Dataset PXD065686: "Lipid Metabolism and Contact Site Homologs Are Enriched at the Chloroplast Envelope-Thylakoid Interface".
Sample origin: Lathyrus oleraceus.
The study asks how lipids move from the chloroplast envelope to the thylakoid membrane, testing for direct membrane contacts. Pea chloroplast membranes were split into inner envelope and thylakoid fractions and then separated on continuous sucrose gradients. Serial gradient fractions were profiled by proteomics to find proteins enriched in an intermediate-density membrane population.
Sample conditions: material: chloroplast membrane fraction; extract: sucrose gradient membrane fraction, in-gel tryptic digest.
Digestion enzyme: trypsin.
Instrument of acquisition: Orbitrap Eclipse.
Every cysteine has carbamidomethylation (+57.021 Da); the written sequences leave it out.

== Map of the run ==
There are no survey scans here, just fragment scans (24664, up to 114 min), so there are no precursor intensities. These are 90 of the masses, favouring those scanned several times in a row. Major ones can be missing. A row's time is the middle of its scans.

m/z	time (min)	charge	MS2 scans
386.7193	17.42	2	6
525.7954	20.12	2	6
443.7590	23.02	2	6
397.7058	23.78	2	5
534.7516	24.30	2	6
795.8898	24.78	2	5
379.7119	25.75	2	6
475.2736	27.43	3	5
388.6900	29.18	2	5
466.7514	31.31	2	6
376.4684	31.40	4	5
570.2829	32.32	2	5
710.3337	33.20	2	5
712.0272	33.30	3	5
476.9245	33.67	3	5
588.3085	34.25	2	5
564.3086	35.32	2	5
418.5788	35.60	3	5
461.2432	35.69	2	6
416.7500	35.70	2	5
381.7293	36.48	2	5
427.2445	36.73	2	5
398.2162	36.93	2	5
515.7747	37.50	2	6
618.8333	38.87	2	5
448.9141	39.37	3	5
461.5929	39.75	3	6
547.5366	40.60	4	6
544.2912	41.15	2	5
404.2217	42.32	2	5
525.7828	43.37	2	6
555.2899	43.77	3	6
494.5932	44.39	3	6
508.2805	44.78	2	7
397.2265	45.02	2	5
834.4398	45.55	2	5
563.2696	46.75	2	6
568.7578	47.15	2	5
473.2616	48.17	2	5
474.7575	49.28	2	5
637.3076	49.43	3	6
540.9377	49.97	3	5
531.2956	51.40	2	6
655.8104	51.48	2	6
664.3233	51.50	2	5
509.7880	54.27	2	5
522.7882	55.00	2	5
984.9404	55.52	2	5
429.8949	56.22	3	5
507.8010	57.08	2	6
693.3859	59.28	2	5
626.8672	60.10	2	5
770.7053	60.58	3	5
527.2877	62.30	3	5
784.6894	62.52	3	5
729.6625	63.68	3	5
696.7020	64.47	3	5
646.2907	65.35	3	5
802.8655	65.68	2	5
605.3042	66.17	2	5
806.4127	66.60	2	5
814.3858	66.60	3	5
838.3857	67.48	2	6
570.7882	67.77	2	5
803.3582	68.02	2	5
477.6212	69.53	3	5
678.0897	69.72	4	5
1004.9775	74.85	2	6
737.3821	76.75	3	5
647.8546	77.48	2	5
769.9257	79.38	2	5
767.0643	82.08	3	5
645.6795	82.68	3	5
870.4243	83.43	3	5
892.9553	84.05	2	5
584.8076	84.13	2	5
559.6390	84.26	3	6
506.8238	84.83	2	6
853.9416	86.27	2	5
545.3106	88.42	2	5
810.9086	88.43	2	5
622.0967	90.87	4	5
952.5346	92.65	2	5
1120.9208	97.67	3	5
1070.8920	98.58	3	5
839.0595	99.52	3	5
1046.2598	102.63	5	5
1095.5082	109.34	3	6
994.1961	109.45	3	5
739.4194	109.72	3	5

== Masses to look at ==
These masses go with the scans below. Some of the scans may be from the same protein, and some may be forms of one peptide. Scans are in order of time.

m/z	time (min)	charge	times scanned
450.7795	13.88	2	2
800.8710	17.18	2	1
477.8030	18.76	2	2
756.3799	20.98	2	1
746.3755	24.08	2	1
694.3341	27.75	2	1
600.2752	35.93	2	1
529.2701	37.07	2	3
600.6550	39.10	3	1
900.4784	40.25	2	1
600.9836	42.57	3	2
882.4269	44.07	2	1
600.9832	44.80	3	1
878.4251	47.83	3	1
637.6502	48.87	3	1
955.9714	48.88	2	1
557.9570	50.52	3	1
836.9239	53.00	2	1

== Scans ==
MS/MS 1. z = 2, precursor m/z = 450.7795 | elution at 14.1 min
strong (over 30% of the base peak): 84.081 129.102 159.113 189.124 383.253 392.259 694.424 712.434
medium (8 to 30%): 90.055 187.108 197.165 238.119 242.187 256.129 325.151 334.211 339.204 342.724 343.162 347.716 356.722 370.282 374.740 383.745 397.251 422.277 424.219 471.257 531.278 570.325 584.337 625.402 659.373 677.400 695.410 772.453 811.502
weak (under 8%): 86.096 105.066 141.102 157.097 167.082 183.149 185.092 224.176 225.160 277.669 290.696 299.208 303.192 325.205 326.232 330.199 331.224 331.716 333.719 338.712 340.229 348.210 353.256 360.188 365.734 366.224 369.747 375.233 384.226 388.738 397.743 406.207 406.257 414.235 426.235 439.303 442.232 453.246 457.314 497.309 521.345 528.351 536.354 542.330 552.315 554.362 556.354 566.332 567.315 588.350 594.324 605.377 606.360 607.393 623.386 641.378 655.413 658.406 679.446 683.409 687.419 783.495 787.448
Possible peptides:
  KLKPSASVA	0.99
From: Plastid inner envelope membrane protein (FAX1, A0A0B4R6Z8)
Annotated peaks: 84.081 immonium K-NH3, 86.096 immonium L/I, 90.055 y1, 189.124 y2, 224.176 b2-H2O, 225.160 b2-NH3, 238.119 int. PSA-H2O, 242.187 b2, 256.129 int. PSA, 343.162 int. PSAS, 347.716 b7-H2O^2, 348.210 b7-NH3^2, 353.256 b3-NH3, 356.722 b7^2, 370.282 b3, 384.226 int. KPSA, 397.251 b8-H2O^2, 397.743 b8-NH3^2, 406.257 b8^2, 442.232 int. PSASV, 531.278 y6, 536.354 b5-H2O, 554.362 b5, 607.393 b6-H2O, 625.402 b6, 659.373 y7, 694.424 b7-H2O, 695.410 b7-NH3, 712.434 b7, 772.453 y8, 811.502 b8

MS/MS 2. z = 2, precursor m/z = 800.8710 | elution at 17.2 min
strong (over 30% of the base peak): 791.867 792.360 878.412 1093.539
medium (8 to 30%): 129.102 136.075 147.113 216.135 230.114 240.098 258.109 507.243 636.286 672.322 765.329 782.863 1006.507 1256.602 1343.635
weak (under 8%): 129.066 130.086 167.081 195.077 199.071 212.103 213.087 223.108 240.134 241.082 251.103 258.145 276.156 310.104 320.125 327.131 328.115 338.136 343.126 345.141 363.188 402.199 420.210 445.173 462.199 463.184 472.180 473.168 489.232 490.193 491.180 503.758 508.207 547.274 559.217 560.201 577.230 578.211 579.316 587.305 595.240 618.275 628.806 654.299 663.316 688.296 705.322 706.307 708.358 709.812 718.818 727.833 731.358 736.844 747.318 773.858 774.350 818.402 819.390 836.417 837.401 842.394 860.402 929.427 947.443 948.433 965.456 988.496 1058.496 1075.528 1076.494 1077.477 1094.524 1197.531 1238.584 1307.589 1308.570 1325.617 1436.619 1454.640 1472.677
Possible peptides:
  QESYSKLEESGSEK	0.99
From: Plastid inner envelope membrane protein (FAX1, A0A0B4R6Z8)
Annotated peaks: 129.102 y1-H2O, 130.086 y1-NH3, 136.075 immonium Y, 147.113 y1, 216.135 int. SK, 223.108 int. SY-CO, 230.114 a2, 240.098 b2-H2O, 241.082 b2-NH3, 251.103 int. SY, 258.109 b2, 258.145 y2-H2O, 276.156 y2, 320.125 int. SYS-H2O, 327.131 b3-H2O, 328.115 b3-NH3, 338.136 int. SYS, 345.141 b3, 363.188 y3, 402.199 y4-H2O, 420.210 y4, 489.232 y5-H2O, 490.193 b4-H2O, 491.180 b4-NH3, 503.758 y9^2, 507.243 y5, 508.207 b4, 547.274 y10^2, 577.230 b5-H2O, 578.211 b5-NH3, 595.240 b5, 618.275 y6-H2O, 628.806 y11^2, 636.286 y6, 654.299 b12-H2O^2, 663.316 y12-H2O^2, 672.322 y12^2, 705.322 b6-H2O, 706.307 b6-NH3, 718.818 b13-H2O^2, 727.833 y13-H2O^2, 736.844 y13^2, 747.318 y7-H2O, 765.329 y7, 791.867 precursor-H2O^2, 792.360 precursor-NH3^2, 818.402 b7-H2O, 819.390 b7-NH3, 836.417 b7, 860.402 y8-H2O, 878.412 y8, 947.443 b8-H2O, 948.433 b8-NH3, 965.456 b8, 988.496 y9-H2O, 1006.507 y9, 1075.528 y10-H2O, 1076.494 b9-H2O, 1077.477 b9-NH3, 1093.539 y10, 1238.584 y11-H2O, 1256.602 y11, 1307.589 b12-H2O, 1308.570 b12-NH3, 1325.617 y12-H2O, 1343.635 y12, 1436.619 b13-H2O, 1454.640 b13, 1472.677 y13

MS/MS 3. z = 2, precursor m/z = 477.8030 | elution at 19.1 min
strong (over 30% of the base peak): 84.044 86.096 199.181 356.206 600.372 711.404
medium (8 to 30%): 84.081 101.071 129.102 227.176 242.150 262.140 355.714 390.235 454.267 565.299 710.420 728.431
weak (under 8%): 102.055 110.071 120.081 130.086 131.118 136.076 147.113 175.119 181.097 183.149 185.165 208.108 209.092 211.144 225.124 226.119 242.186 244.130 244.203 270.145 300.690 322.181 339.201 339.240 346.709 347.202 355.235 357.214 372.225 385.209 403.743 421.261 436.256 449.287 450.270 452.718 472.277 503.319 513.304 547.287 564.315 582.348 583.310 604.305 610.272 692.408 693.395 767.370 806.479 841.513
Possible peptides:
  LLQPIKDK	0.99
From: L-ascorbate peroxidase (KIW84_052616, A0A9D4WQH1)
Annotated peaks: 84.044 immonium Q-NH3, 84.081 immonium K-NH3, 86.096 immonium L/I, 101.071 immonium Q, 129.102 y1-H2O, 130.086 y1-NH3, 147.113 y1, 183.149 int. PI-CO, 199.181 a2, 211.144 int. PI, 226.119 int. QP, 227.176 b2, 242.150 int. LQ, 242.186 int. IK, 244.130 y2-H2O, 262.140 y2, 300.690 y5^2, 339.201 int. LQP, 339.240 int. PIK, 355.235 b3, 355.714 y6-H2O^2, 356.206 y6-NH3^2, 357.214 int. IKD, 372.225 y3-H2O, 390.235 y3, 421.261 y7^2, 454.267 int. PIKD, 503.319 y4, 600.372 y5, 710.420 y6-H2O, 711.404 y6-NH3, 728.431 y6, 841.513 y7

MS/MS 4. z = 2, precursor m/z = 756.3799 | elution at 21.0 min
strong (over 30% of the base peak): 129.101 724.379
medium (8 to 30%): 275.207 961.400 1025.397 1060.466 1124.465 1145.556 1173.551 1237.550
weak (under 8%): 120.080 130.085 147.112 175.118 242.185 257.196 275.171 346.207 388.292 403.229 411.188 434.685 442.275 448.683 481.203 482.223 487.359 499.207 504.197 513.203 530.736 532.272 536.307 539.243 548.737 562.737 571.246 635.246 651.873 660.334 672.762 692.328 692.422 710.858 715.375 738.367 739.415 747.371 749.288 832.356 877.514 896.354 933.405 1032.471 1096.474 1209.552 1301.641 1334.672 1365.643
Possible peptides:
  SM[Oxidation]REDGGFEVIKK	0.99
From: Glutamine synthetase leaf isozyme, chloroplastic (GS2, P08281)
Annotated peaks: 120.080 immonium F, 129.101 y1-H2O, 130.085 y1-NH3, 147.112 y1, 257.196 y2-H2O, 275.207 y2, 388.292 y3, 448.683 b8^2, 487.359 y4, 504.197 b9-H2O^2, 513.203 b9^2, 562.737 b10^2, 571.246 b5-CH4SO, 635.246 b5, 724.379 precursor-CH4SO^2, 747.371 precursor-H2O^2, 749.288 b7, 832.356 b8-CH4SO, 877.514 y8, 896.354 b8, 961.400 b9-CH4SO, 1025.397 b9, 1060.466 b10-CH4SO, 1096.474 a10, 1124.465 b10, 1173.551 b11-CH4SO, 1209.552 a11, 1237.550 b11, 1301.641 b12-CH4SO, 1365.643 b12

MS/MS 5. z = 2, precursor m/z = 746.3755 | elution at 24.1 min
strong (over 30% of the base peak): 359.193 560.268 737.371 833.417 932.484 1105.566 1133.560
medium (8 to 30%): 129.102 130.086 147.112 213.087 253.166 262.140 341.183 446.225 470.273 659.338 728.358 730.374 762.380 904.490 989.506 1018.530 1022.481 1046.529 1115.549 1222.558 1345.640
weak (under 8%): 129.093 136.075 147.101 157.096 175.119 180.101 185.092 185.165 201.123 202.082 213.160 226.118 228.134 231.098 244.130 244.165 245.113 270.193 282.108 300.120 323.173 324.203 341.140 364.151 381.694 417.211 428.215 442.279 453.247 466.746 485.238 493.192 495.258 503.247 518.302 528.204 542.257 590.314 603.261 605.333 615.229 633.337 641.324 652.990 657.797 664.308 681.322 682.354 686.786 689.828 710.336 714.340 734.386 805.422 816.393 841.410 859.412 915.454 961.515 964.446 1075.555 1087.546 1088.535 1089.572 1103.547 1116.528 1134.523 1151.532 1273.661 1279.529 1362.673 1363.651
Possible peptides:
  IRAEYEAVGGSPDK	0.99
From: L-ascorbate peroxidase (KIW84_052616, A0A9D4WQH1)
Annotated peaks: 129.102 y1-H2O, 130.086 y1-NH3, 136.075 immonium Y, 147.112 y1, 157.096 int. VG, 185.092 int. SP, 202.082 int. GGS, 213.087 int. PD, 228.134 int. AVG, 244.130 y2-H2O, 245.113 y2-NH3, 253.166 b2-NH3, 262.140 y2, 270.193 b2, 282.108 int. SPD-H2O, 300.120 int. SPD, 324.203 b3-NH3, 341.183 y3-H2O, 359.193 y3, 364.151 int. AEY, 417.211 b7^2, 428.215 y4-H2O, 442.279 a4, 446.225 y4, 453.247 b4-NH3, 466.746 b8^2, 470.273 b4, 485.238 y5-H2O, 493.192 int. AEYE, 495.258 b9^2, 503.247 y5, 542.257 y6-H2O, 560.268 y6, 633.337 b5, 641.324 y7-H2O, 659.338 y7, 681.322 y13-NH3^2, 689.828 y13^2, 730.374 y8, 734.386 a6, 737.371 precursor-H2O^2, 762.380 b6, 805.422 a7, 816.393 b7-NH3, 833.417 b7, 841.410 y9-H2O, 859.412 y9, 904.490 a8, 915.454 b8-NH3, 932.484 b8, 961.515 a9, 989.506 b9, 1018.530 a10, 1022.481 y10, 1046.529 b10, 1105.566 a11, 1115.549 b11-H2O, 1116.528 b11-NH3, 1133.560 b11, 1151.532 y11, 1222.558 y12, 1345.640 b13

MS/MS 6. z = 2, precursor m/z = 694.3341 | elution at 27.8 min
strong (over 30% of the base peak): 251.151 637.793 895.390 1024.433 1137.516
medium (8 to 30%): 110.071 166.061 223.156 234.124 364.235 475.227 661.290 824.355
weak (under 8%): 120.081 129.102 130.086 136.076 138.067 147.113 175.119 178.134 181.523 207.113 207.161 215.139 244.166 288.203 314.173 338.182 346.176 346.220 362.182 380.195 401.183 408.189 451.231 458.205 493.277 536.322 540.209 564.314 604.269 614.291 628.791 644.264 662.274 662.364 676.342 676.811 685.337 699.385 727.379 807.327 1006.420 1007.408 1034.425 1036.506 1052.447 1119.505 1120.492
Possible peptides:
  IHIEAYGEGNER	0.99
From: Glutamine synthetase leaf isozyme, chloroplastic (GS2, P08281)
Annotated peaks: 110.071 immonium H, 136.076 immonium Y, 175.119 y1, 223.156 a2, 251.151 b2, 314.173 int. IEA, 346.220 b3-H2O, 362.182 int. HIE-H2O, 364.235 b3, 380.195 int. HIE, 451.231 int. HIEA, 458.205 y4-NH3, 475.227 y4, 493.277 b4, 536.322 a5, 564.314 b5, 604.269 y5, 628.791 y11-H2O^2, 637.793 y11^2, 644.264 y6-NH3, 661.290 y6, 699.385 a6, 727.379 b6, 807.327 y7-NH3, 824.355 y7, 895.390 y8, 1006.420 y9-H2O, 1007.408 y9-NH3, 1024.433 y9, 1119.505 y10-H2O, 1120.492 y10-NH3, 1137.516 y10

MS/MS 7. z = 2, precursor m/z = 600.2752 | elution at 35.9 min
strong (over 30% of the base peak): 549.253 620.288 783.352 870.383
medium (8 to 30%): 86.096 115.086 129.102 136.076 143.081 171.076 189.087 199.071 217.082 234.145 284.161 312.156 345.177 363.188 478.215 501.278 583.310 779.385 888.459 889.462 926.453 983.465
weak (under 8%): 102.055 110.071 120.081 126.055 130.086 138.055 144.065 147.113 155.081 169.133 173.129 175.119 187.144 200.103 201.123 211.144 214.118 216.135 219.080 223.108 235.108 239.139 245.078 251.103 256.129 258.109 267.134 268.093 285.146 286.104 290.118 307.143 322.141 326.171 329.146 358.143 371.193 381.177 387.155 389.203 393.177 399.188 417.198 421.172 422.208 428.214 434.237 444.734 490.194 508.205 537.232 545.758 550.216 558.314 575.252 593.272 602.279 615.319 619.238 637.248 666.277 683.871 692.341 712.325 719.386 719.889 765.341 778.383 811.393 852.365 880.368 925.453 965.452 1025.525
Possible peptides:
  N[Deamidated]TLSYAADESK	0.98
From: Plastid inner envelope membrane protein (FAX1, A0A0B4R6Z8)
Annotated peaks: 86.096 immonium L/I, 102.055 immonium E, 115.086 int. AA-CO, 129.102 y1-H2O, 130.086 y1-NH3, 136.076 immonium Y, 143.081 int. AA, 147.113 y1, 173.129 int. LS-CO, 189.087 a2, 199.071 b2-H2O, 201.123 int. LS, 216.135 y2-H2O, 217.082 b2, 223.108 int. SY-CO, 234.145 y2, 235.108 int. YA, 245.078 int. DE, 251.103 int. SY, 258.109 int. AAD, 312.156 b3-H2O, 322.141 int. SYA, 345.177 y3-H2O, 363.188 y3, 389.203 a4, 393.177 int. SYAA, 399.188 b4-H2O, 417.198 b4, 421.172 int. YAAD, 478.215 y4, 549.253 y5, 602.279 y6-H2O, 620.288 y6, 765.341 y7-H2O, 783.352 y7, 870.383 y8, 965.452 y9-H2O, 983.465 y9

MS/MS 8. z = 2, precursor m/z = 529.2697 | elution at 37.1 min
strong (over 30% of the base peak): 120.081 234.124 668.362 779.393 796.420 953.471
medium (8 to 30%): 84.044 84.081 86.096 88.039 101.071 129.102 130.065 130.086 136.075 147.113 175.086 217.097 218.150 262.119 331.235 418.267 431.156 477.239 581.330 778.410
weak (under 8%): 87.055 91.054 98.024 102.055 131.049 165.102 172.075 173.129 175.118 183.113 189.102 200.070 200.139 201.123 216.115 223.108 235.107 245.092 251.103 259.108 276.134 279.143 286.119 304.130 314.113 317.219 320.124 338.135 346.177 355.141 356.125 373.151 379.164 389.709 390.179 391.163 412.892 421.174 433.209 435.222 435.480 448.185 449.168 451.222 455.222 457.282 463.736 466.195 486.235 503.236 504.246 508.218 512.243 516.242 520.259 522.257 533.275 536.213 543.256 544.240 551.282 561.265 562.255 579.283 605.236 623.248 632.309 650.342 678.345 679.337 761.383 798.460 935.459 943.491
Possible peptides:
  NFQSYSLAK	0.99
From: Plastid inner envelope membrane protein (FAX1, A0A0B4R6Z8)
Annotated peaks: 84.044 immonium Q-NH3, 84.081 immonium K-NH3, 86.096 immonium L/I, 87.055 a1, 101.071 immonium Q, 120.081 immonium F, 129.102 y1-H2O, 130.086 y1-NH3, 136.075 immonium Y, 147.113 y1, 200.139 y2-H2O, 201.123 y2-NH3, 218.150 y2, 223.108 int. SY-CO, 234.124 a2, 245.092 b2-NH3, 251.103 int. SY, 262.119 b2, 276.134 int. FQ, 320.124 int. SYS-H2O, 331.235 y3, 338.135 int. SYS, 373.151 b3-NH3, 379.164 int. QSY, 389.709 y7-H2O^2, 390.179 b3, 418.267 y4, 435.222 int. YSLA, 451.222 int. SYSL, 463.736 y8-NH3^2, 466.195 int. QSYS, 520.259 precursor-H2O^2, 581.330 y5, 623.248 b5-NH3, 668.362 y6, 778.410 y7-H2O, 779.393 y7-NH3, 796.420 y7, 943.491 y8

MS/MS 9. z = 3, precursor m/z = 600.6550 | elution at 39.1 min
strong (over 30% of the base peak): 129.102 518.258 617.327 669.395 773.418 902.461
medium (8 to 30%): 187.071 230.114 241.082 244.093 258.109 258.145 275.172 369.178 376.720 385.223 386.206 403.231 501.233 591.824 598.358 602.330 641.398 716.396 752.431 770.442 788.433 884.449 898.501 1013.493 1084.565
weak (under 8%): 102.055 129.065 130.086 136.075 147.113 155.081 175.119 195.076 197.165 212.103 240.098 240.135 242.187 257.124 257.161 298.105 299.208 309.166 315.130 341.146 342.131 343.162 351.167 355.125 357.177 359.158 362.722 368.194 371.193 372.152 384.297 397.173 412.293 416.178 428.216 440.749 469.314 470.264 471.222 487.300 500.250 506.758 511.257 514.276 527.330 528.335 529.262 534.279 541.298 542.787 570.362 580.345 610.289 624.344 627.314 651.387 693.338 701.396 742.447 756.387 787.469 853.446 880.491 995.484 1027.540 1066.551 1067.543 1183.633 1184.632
Possible peptides:
  KLGLGEATQEGVVDQQK	0.99
From: Plastid inner envelope membrane protein (FAX1, A0A0B4R6Z8)
Annotated peaks: 102.055 immonium E, 129.102 y1-H2O, 130.086 y1-NH3, 147.113 y1, 187.071 int. GE, 212.103 int. TQ-H2O, 230.114 int. TQ, 240.098 int. QE-H2O, 242.187 b2, 244.093 int. DQ, 257.124 int. QQ, 257.161 y2-H2O, 258.109 int. QE, 258.145 y2-NH3, 275.172 y2, 299.208 b3, 309.166 y5^2, 315.130 int. QEG, 341.146 int. TQE-H2O, 343.162 int. VDQ, 357.177 int. GLGE, 359.158 int. TQE, 371.193 int. LGEA, 372.152 int. DQQ, 376.720 b8-H2O^2, 384.297 a4, 385.223 y3-H2O, 386.206 y3-NH3, 403.231 y3, 412.293 b4, 416.178 int. TQEG, 440.749 b9-H2O^2, 469.314 b5, 471.222 int. VDQQ, 500.250 y4-H2O, 501.233 y4-NH3, 506.758 y9-H2O^2, 514.276 b10^2, 518.258 y4, 534.279 b11-NH3^2, 542.787 b11^2, 570.362 a6, 580.345 b6-H2O, 598.358 b6, 617.327 y5, 641.398 a7, 651.387 b7-H2O, 669.395 b7, 716.396 y6, 742.447 a8, 752.431 b8-H2O, 756.387 y7-NH3, 770.442 b8, 773.418 y7, 880.491 b9-H2O, 884.449 y8-H2O, 898.501 b9, 902.461 y8, 1013.493 y9-NH3, 1027.540 b10, 1066.551 b11-H2O, 1067.543 b11-NH3, 1084.565 b11, 1183.633 b12, 1184.632 b12+i

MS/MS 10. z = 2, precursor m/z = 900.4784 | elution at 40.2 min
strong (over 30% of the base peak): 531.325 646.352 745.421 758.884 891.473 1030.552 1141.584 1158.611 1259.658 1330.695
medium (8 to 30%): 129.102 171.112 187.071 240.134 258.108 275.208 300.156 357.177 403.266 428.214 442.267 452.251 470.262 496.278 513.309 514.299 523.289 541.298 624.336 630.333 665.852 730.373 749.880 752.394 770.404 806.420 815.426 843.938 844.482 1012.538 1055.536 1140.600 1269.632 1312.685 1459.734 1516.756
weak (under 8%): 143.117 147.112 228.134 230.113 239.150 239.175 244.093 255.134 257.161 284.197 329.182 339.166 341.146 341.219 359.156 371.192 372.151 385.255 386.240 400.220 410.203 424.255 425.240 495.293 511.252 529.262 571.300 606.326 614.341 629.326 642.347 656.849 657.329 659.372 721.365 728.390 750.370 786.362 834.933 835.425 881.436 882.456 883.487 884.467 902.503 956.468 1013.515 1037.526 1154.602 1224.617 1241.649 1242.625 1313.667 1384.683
Possible peptides:
  LGLGEATQEGVVDQQKK	0.99
From: Plastid inner envelope membrane protein (FAX1, A0A0B4R6Z8)
Annotated peaks: 129.102 y1-H2O, 143.117 a2, 147.112 y1, 171.112 b2, 187.071 int. GE, 228.134 int. GLG, 230.113 int. TQ, 244.093 int. DQ, 257.161 int. QK, 258.108 int. QE, 275.208 y2, 284.197 b3, 300.156 int. LGE, 341.146 int. TQE-H2O, 341.219 b4, 357.177 int. GLGE, 359.156 int. TQE, 371.192 int. LGEA, 372.151 int. DQQ, 385.255 y3-H2O, 386.240 y3-NH3, 403.266 y3, 442.267 a5, 452.251 b5-H2O, 470.262 b5, 514.299 y4-NH3, 523.289 b6-H2O, 531.325 y4, 541.298 b6, 571.300 y10-NH3^2, 624.336 b7-H2O, 629.326 y5-NH3, 630.333 y11^2, 642.347 b7, 646.352 y5, 656.849 y12-H2O^2, 665.852 y12^2, 721.365 y13-H2O^2, 728.390 y6-NH3, 730.373 y13^2, 745.421 y6, 749.880 y14-H2O^2, 750.370 y14-NH3^2, 752.394 b8-H2O, 758.884 y14^2, 770.404 b8, 806.420 y15-H2O^2, 815.426 y15^2, 834.933 y16-H2O^2, 835.425 y16-NH3^2, 843.938 y16^2, 844.482 y7, 881.436 b9-H2O, 891.473 precursor-H2O^2, 956.468 b10, 1012.538 y9-H2O, 1030.552 y9, 1037.526 b11-H2O, 1055.536 b11, 1140.600 y10-H2O, 1141.584 y10-NH3, 1154.602 b12, 1158.611 y10, 1241.649 y11-H2O, 1242.625 y11-NH3, 1259.658 y11, 1269.632 b13, 1312.685 y12-H2O, 1313.667 y12-NH3, 1330.695 y12, 1459.734 y13, 1516.756 y14

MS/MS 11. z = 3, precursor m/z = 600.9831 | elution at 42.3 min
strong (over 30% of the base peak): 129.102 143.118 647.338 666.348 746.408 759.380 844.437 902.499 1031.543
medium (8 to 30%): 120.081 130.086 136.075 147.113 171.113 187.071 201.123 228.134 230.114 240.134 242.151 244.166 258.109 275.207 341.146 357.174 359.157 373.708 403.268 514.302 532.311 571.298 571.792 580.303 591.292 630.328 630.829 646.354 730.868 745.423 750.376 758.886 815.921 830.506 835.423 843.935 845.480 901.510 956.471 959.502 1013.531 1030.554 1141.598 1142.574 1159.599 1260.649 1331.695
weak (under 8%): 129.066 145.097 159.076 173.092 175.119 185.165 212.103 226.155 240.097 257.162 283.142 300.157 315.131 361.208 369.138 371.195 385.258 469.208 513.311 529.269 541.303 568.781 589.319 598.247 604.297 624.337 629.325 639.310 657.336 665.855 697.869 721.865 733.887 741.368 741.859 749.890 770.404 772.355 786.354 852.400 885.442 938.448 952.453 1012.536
Against scan 10, the neutral mass is about 0.99 Da heavier. Recurring here: scan 10's b2, b6, b8, b10, y1, y2 and y3. Moved by the same mass: scan 10's y4 to 532.311, y5 to 647.338, y6 to 746.408, y7 to 845.480, y9 to 1031.543.
Possible peptides:
  LGLGEATQEGVVDQ[Deamidated]QKK	0.98
From: Plastid inner envelope membrane protein (FAX1, A0A0B4R6Z8)
Annotated peaks: 129.102 y1-H2O, 130.086 y1-NH3, 143.118 a2, 145.097 int. AT-CO, 147.113 y1, 159.076 int. GE-CO, 171.113 b2, 173.092 int. AT, 187.071 int. GE, 212.103 int. TQ-H2O, 228.134 int. GLG, 230.114 int. TQ, 240.097 int. QE-H2O, 257.162 int. QK, 258.109 int. QE, 275.207 y2, 300.157 int. LGE, 315.131 int. QEG, 341.146 int. TQE-H2O, 359.157 int. TQE, 371.195 int. LGEA, 373.708 y6^2, 385.258 y3-H2O, 403.268 y3, 514.302 y4-H2O, 532.311 y4, 541.303 b6, 571.298 y10-H2O^2, 571.792 y10-NH3^2, 580.303 y10^2, 624.337 b7-H2O, 629.325 y5-H2O, 630.829 y11^2, 647.338 y5, 657.336 y12-H2O^2, 666.348 y12^2, 721.865 y13-H2O^2, 730.868 y13^2, 746.408 y6, 750.376 y14-H2O^2, 759.380 y14^2, 770.404 b8, 815.921 y15^2, 835.423 y16-H2O^2, 844.437 y16^2, 845.480 y7, 902.499 y8, 956.471 b10, 1013.531 y9-H2O, 1031.543 y9, 1141.598 y10-H2O, 1142.574 y10-NH3, 1159.599 y10, 1260.649 y11, 1331.695 y12

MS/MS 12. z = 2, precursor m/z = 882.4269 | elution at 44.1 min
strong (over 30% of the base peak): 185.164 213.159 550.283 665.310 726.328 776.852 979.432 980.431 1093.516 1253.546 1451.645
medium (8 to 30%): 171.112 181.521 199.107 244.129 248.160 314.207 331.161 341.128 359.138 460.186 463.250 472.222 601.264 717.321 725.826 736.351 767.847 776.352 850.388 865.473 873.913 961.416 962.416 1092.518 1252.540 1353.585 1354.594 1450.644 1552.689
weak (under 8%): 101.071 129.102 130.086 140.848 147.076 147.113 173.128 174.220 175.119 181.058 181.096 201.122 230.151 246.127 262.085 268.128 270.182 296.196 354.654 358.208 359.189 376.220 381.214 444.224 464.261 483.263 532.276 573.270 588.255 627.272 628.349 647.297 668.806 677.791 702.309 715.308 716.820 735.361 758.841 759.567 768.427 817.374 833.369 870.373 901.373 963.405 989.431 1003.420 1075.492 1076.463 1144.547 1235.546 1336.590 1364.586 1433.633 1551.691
Possible peptides: no reliable match

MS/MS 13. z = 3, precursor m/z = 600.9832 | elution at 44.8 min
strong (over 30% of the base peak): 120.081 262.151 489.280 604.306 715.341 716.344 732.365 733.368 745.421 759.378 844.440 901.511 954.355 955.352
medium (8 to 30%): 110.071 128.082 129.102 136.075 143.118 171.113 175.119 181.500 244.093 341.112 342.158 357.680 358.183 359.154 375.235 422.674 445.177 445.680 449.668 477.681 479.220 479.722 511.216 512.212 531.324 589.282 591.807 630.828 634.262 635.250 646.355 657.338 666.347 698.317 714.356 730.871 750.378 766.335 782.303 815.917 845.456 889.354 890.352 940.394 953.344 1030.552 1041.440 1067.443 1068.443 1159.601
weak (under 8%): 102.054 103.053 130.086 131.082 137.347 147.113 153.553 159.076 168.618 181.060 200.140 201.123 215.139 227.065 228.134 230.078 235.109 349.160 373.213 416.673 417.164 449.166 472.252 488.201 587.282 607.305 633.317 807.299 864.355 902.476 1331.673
The same precursor as scan 11, but 2 min later. A modification may sit on another residue here, which would move the fragments between the two sites. Recurring here: scan 11's y10, y11^2, y12, y12^2, y13^2, y14^2, y15^2 and y16^2.
Possible peptides:
  LGLGEATQ[Deamidated]EGVVDQQKK	0.99
From: Plastid inner envelope membrane protein (FAX1, A0A0B4R6Z8)
Annotated peaks: 102.054 immonium E, 129.102 y1-H2O, 130.086 y1-NH3, 143.118 a2, 147.113 y1, 171.113 b2, 228.134 int. GLG, 359.154 int. GEAT, 373.213 y6^2, 417.164 int. TQ[Deamidated]EG, 531.324 y4, 630.828 y11^2, 646.355 y5, 657.338 y12-H2O^2, 666.347 y12^2, 730.871 y13^2, 745.421 y6, 750.378 y14-H2O^2, 759.378 y14^2, 815.917 y15^2, 844.440 y16^2, 901.511 y8, 1030.552 y9, 1159.601 y10, 1331.673 y12

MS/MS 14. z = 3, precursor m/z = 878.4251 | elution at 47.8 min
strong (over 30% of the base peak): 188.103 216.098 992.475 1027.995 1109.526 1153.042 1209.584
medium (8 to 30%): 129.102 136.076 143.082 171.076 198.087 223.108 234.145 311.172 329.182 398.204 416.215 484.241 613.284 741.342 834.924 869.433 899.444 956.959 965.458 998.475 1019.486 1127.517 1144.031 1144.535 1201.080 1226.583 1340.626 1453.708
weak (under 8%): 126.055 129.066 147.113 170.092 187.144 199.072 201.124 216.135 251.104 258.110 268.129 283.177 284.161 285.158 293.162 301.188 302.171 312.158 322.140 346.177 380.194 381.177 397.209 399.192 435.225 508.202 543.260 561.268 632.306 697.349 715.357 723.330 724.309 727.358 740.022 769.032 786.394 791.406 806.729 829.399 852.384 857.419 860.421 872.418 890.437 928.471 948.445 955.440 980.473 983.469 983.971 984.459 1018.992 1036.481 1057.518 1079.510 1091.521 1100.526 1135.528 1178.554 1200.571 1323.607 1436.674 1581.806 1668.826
Possible peptides:
  NTLSYAADESKLNVEEKQESYSK	0.99
From: Plastid inner envelope membrane protein (FAX1, A0A0B4R6Z8)
Annotated peaks: 129.102 y1-H2O, 136.076 immonium Y, 143.082 int. AA, 147.113 y1, 188.103 a2, 198.087 b2-H2O, 199.072 b2-NH3, 201.124 int. LS, 216.098 b2, 216.135 y2-H2O, 223.108 int. SY-CO, 234.145 y2, 251.104 int. SY, 258.110 int. QE, 284.161 int. TLS-H2O, 301.188 a3, 302.171 int. TLS, 311.172 b3-H2O, 312.158 b3-NH3, 322.140 int. SYA, 329.182 b3, 397.209 y3, 398.204 b4-H2O, 399.192 b4-NH3, 416.215 b4, 435.225 y7^2, 484.241 y4, 508.202 int. QESY, 561.268 b5-H2O, 613.284 y5, 632.306 b6-H2O, 723.330 y6-H2O, 724.309 y6-NH3, 727.358 y12^2, 741.342 y6, 769.032 y20^3, 791.406 y13^2, 806.729 y21^3, 834.924 y14^2, 869.433 y7, 872.418 precursor-H2O^3, 890.437 y15-H2O^2, 899.444 y15^2, 948.445 y16-NH3^2, 956.959 y16^2, 980.473 y8-H2O, 983.469 y17-H2O^2, 983.971 y17-NH3^2, 992.475 y17^2, 998.475 y8, 1018.992 y18-H2O^2, 1019.486 y18-NH3^2, 1027.995 y18^2, 1100.526 y19-H2O^2, 1109.526 y19^2, 1127.517 y9, 1144.031 y20-H2O^2, 1144.535 y20-NH3^2, 1153.042 y20^2, 1200.571 b21^2, 1201.080 y21-NH3^2, 1209.584 y21^2, 1226.583 y10, 1323.607 y11-NH3, 1340.626 y11, 1436.674 y12-NH3, 1453.708 y12, 1581.806 y13, 1668.826 y14

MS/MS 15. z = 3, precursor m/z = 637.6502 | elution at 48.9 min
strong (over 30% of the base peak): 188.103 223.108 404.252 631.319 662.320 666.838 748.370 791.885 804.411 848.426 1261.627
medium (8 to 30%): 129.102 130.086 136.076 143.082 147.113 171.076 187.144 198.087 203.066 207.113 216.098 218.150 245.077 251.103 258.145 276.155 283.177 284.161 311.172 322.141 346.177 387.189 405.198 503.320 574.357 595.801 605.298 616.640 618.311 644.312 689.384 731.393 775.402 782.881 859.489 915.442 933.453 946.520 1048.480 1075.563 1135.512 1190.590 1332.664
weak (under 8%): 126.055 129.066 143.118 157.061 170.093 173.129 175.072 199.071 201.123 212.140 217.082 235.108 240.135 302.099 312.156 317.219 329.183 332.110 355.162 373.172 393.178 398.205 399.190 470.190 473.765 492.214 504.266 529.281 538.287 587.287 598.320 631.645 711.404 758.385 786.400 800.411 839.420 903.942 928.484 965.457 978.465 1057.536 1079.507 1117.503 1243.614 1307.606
Relative to scan 14, the neutral mass is about 722.32 Da lighter. The peaks in common include that scan's b2, b3 and y1. Shifted by that mass: that scan's y8 to 276.155 (y2 here), y9 to 405.198 (y3 here), y10 to 504.266 (y4 here), y11 to 618.311 (y5 here), y12 to 731.393 (y6 here).
Possible peptides:
  NTLSYAADESKLNVEEK	0.99
From: Plastid inner envelope membrane protein (FAX1, A0A0B4R6Z8)
Annotated peaks: 129.102 y1-H2O, 130.086 y1-NH3, 136.076 immonium Y, 143.082 int. AA, 147.113 y1, 173.129 int. LS-CO, 188.103 a2, 198.087 b2-H2O, 199.071 b2-NH3, 201.123 int. LS, 207.113 int. YA-CO, 216.098 b2, 217.082 int. ES, 223.108 int. SY-CO, 235.108 int. YA, 245.077 int. DE, 251.103 int. SY, 258.145 y2-H2O, 276.155 y2, 311.172 b3-H2O, 312.156 b3-NH3, 322.141 int. SYA, 329.183 b3, 332.110 int. DES, 387.189 y3-H2O, 393.178 int. SYAA, 398.205 b4-H2O, 399.190 b4-NH3, 405.198 y3, 473.765 y8^2, 504.266 y4, 529.281 y9-H2O^2, 538.287 y9^2, 587.287 y10-NH3^2, 595.801 y10^2, 618.311 y5, 631.319 y11^2, 631.645 precursor-H2O^3, 666.838 y12^2, 731.393 y6, 748.370 y13^2, 782.881 y14-H2O^2, 791.885 y14^2, 839.420 y15-H2O^2, 848.426 y15^2, 859.489 y7, 946.520 y8, 1075.563 y9, 1190.590 y10, 1243.614 y11-H2O, 1261.627 y11, 1332.664 y12
Likely co-fragmented peptide: M[Oxidation]KSELGLSDEDDAVSVAK (3+), giving 218.150 y2, 317.219 y3, 404.252 y4, 492.214 b4, 503.320 y5, 574.357 y6, 605.298 b5, 662.320 b6, 689.384 y7, 775.402 b7, 804.411 y8, 933.453 y9, 1048.480 y10, 1135.512 y11

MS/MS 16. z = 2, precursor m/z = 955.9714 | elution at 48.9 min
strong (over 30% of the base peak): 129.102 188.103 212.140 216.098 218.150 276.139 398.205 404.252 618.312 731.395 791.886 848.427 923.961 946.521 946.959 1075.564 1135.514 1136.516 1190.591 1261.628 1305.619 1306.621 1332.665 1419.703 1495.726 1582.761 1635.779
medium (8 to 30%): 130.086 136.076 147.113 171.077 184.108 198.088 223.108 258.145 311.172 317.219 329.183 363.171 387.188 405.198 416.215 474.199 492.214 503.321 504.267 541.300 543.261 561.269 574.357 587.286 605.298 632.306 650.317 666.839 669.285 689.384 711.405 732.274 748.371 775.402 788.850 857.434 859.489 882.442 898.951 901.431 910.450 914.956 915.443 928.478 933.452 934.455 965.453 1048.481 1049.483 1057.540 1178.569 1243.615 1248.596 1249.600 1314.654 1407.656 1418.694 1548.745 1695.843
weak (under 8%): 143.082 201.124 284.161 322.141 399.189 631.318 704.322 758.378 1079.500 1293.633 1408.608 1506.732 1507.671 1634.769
The same neutral mass as scan 15, at another charge and at about the same time. Recurring here: that scan's y10, y11, y11^2, y12, y12^2, y13^2, y14^2 and y15^2.
Possible peptides:
  NTLSYAADESKLNVEEK	0.99
From: Plastid inner envelope membrane protein (FAX1, A0A0B4R6Z8)
Annotated peaks: 129.102 y1-H2O, 130.086 y1-NH3, 136.076 immonium Y, 143.082 int. AA, 147.113 y1, 188.103 a2, 198.088 b2-H2O, 201.124 int. LS, 216.098 b2, 258.145 y2-H2O, 311.172 b3-H2O, 322.141 int. SYA, 329.183 b3, 387.188 y3-H2O, 398.205 b4-H2O, 399.189 b4-NH3, 405.198 y3, 416.215 b4, 504.267 y4, 561.269 b5-H2O, 587.286 y10-NH3^2, 618.312 y5, 631.318 y11^2, 632.306 b6-H2O, 650.317 b6, 666.839 y12^2, 704.322 b7-NH3, 731.395 y6, 748.371 y13^2, 791.886 y14^2, 848.427 y15^2, 859.489 y7, 898.951 y16^2, 946.521 y8, 946.959 precursor-H2O^2, 1075.564 y9, 1190.591 y10, 1243.615 y11-H2O, 1261.628 y11, 1293.633 b12, 1314.654 y12-H2O, 1332.665 y12, 1495.726 y13, 1506.732 b14, 1582.761 y14, 1635.779 b15, 1695.843 y15
Likely co-fragmented peptide: M[Oxidation]KSELGLSDEDDAVSVAK (2+), giving 218.150 y2, 276.139 b2, 317.219 y3, 363.171 b3, 404.252 y4, 492.214 b4, 503.321 y5, 574.357 y6, 605.298 b5, 689.384 y7, 775.402 b7, 933.452 y9, 1048.481 y10, 1135.514 y11, 1248.596 y12, 1305.619 y13, 1418.694 y14, 1634.769 y16

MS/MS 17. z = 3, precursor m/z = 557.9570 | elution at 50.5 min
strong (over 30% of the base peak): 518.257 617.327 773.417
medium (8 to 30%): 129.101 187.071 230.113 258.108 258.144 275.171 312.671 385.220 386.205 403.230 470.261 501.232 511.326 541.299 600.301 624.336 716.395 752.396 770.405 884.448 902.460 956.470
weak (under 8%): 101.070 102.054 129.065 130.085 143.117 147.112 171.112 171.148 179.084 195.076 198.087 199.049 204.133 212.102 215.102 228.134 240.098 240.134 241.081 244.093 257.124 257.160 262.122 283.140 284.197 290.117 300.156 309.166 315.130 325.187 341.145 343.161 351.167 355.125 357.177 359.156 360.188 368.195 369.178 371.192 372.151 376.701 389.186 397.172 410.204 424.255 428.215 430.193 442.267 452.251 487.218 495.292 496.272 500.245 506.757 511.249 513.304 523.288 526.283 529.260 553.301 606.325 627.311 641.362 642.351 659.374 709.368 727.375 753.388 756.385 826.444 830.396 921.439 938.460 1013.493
Relative to scan 10, this peptide measures about 128.09 Da lighter. Shared peaks include scan 10's b2, b3, b5, b6, b7, b8, b10 and y1. Shifted by that mass: scan 10's y3 to 275.171 (y2 here), y4 to 403.230 (y3 here), y5 to 518.257 (y4 here), y6 to 617.327 (y5 here), y7 to 716.395 (y6 here).
Possible peptides:
  LGLGEATQEGVVDQQK	0.99
From: Plastid inner envelope membrane protein (FAX1, A0A0B4R6Z8)
Annotated peaks: 101.070 immonium Q, 102.054 immonium E, 129.101 y1-H2O, 130.085 y1-NH3, 143.117 a2, 147.112 y1, 171.112 b2, 187.071 int. GE, 212.102 int. TQ-H2O, 215.102 int. VD, 228.134 int. GLG, 230.113 int. TQ, 240.098 int. QE-H2O, 244.093 int. DQ, 257.124 int. QQ, 257.160 y2-H2O, 258.108 int. QE, 258.144 y2-NH3, 275.171 y2, 284.197 b3, 300.156 int. LGE, 309.166 y5^2, 315.130 int. QEG, 341.145 int. TQE-H2O, 343.161 int. VDQ, 357.177 int. GLGE, 359.156 int. TQE, 371.192 int. LGEA, 372.151 int. DQQ, 385.220 y3-H2O, 386.205 y3-NH3, 403.230 y3, 430.193 int. EATQ, 442.267 a5, 452.251 b5-H2O, 470.261 b5, 500.245 y4-H2O, 501.232 y4-NH3, 506.757 y9-H2O^2, 513.304 a6, 518.257 y4, 523.288 b6-H2O, 541.299 b6, 600.301 y5-NH3, 617.327 y5, 624.336 b7-H2O, 642.351 b7, 716.395 y6, 752.396 b8-H2O, 756.385 y7-NH3, 770.405 b8, 773.417 y7, 884.448 y8-H2O, 902.460 y8, 938.460 b10-H2O, 956.470 b10, 1013.493 y9-NH3

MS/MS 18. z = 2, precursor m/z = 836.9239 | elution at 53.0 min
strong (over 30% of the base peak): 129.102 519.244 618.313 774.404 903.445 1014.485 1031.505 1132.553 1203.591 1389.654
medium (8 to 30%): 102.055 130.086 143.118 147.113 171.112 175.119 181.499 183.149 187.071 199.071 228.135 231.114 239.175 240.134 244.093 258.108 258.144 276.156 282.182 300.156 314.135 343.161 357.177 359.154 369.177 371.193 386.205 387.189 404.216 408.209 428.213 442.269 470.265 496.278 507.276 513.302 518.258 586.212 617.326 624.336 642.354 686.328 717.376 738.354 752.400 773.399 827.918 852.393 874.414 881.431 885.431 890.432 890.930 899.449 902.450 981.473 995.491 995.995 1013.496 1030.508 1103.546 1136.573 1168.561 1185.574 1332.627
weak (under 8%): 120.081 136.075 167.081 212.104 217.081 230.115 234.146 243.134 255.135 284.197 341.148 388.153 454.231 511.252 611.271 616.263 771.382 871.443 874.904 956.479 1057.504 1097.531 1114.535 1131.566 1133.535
Compared with scan 17, the neutral mass is about 0.98 Da heavier. Recurring here: scan 17's b2, b3, b5, b7, b10 and y1. Shifted by that mass: that scan's y2 to 276.156, y3 to 404.216, y4 to 519.244, y5 to 618.313, y6 to 717.376.
Possible peptides:
  LGLGEATQEGVVDQQ[Deamidated]K	0.98
From: Plastid inner envelope membrane protein (FAX1, A0A0B4R6Z8)
Annotated peaks: 102.055 immonium E, 129.102 y1-H2O, 130.086 y1-NH3, 143.118 a2, 147.113 y1, 171.112 b2, 187.071 int. GE, 212.104 int. TQ-H2O, 228.135 int. GLG, 230.115 int. TQ, 244.093 int. DQ, 258.108 int. QE, 258.144 y2-H2O, 276.156 y2, 284.197 b3, 300.156 int. LGE, 343.161 int. VDQ, 357.177 int. GLGE, 371.193 int. LGEA, 386.205 y3-H2O, 387.189 y3-NH3, 404.216 y3, 442.269 a5, 470.265 b5, 519.244 y4, 618.313 y5, 624.336 b7-H2O, 642.354 b7, 686.328 y13-H2O^2, 717.376 y6, 752.400 b8-H2O, 771.382 y15-H2O^2, 774.404 y7, 827.918 precursor-H2O^2, 881.431 b9-H2O, 885.431 y8-H2O, 899.449 b9, 903.445 y8, 956.479 b10, 1013.496 y9-H2O, 1014.485 y9-NH3, 1031.505 y9, 1114.535 y10-H2O, 1132.553 y10, 1185.574 y11-H2O, 1203.591 y11, 1332.627 y12, 1389.654 y13

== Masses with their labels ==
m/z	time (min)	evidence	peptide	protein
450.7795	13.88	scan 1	KLKPSASVA	FAX1
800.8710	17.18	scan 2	QESYSKLEESGSEK	FAX1
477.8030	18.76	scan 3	LLQPIKDK	L-ascorbate peroxidase (A0A9D4WQH1)
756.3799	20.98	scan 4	SM[Oxidation]REDGGFEVIKK	GS2
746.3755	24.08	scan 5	IRAEYEAVGGSPDK	L-ascorbate peroxidase (A0A9D4WQH1)
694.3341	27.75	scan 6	IHIEAYGEGNER	GS2
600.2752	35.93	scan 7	N[Deamidated]TLSYAADESK	FAX1
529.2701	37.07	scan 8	NFQSYSLAK	FAX1
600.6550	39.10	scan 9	KLGLGEATQEGVVDQQK	FAX1
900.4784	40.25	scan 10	LGLGEATQEGVVDQQKK	FAX1
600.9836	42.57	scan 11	LGLGEATQEGVVDQ[Deamidated]QKK	FAX1
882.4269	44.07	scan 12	unknown	-
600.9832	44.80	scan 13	LGLGEATQ[Deamidated]EGVVDQQKK	FAX1
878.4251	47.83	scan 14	NTLSYAADESKLNVEEKQESYSK	FAX1
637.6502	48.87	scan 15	NTLSYAADESKLNVEEK	FAX1
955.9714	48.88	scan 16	NTLSYAADESKLNVEEK	FAX1
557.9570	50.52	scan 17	LGLGEATQEGVVDQQK	FAX1
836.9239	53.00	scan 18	LGLGEATQEGVVDQQ[Deamidated]K	FAX1

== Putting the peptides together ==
- Scans 1, 2, 7, 8, 9, 10, 11, 13, 14, 15, 16, 17 and 18: 9 peptides of Plastid inner envelope membrane protein (FAX1, A0A0B4R6Z8). These scans cover residues 57-104, 183-191 and 224-232 of its 232 residues.
- Scans 3 and 5: 2 peptides of L-ascorbate peroxidase (KIW84_052616, A0A9D4WQH1). These scans cover residues 175-182 and 403-416 of its 442 residues.
- Scans 4 and 6: 2 peptides of Glutamine synthetase leaf isozyme, chloroplastic (GS2, P08281). These scans cover residues 314-326 and 337-348 of its 430 residues.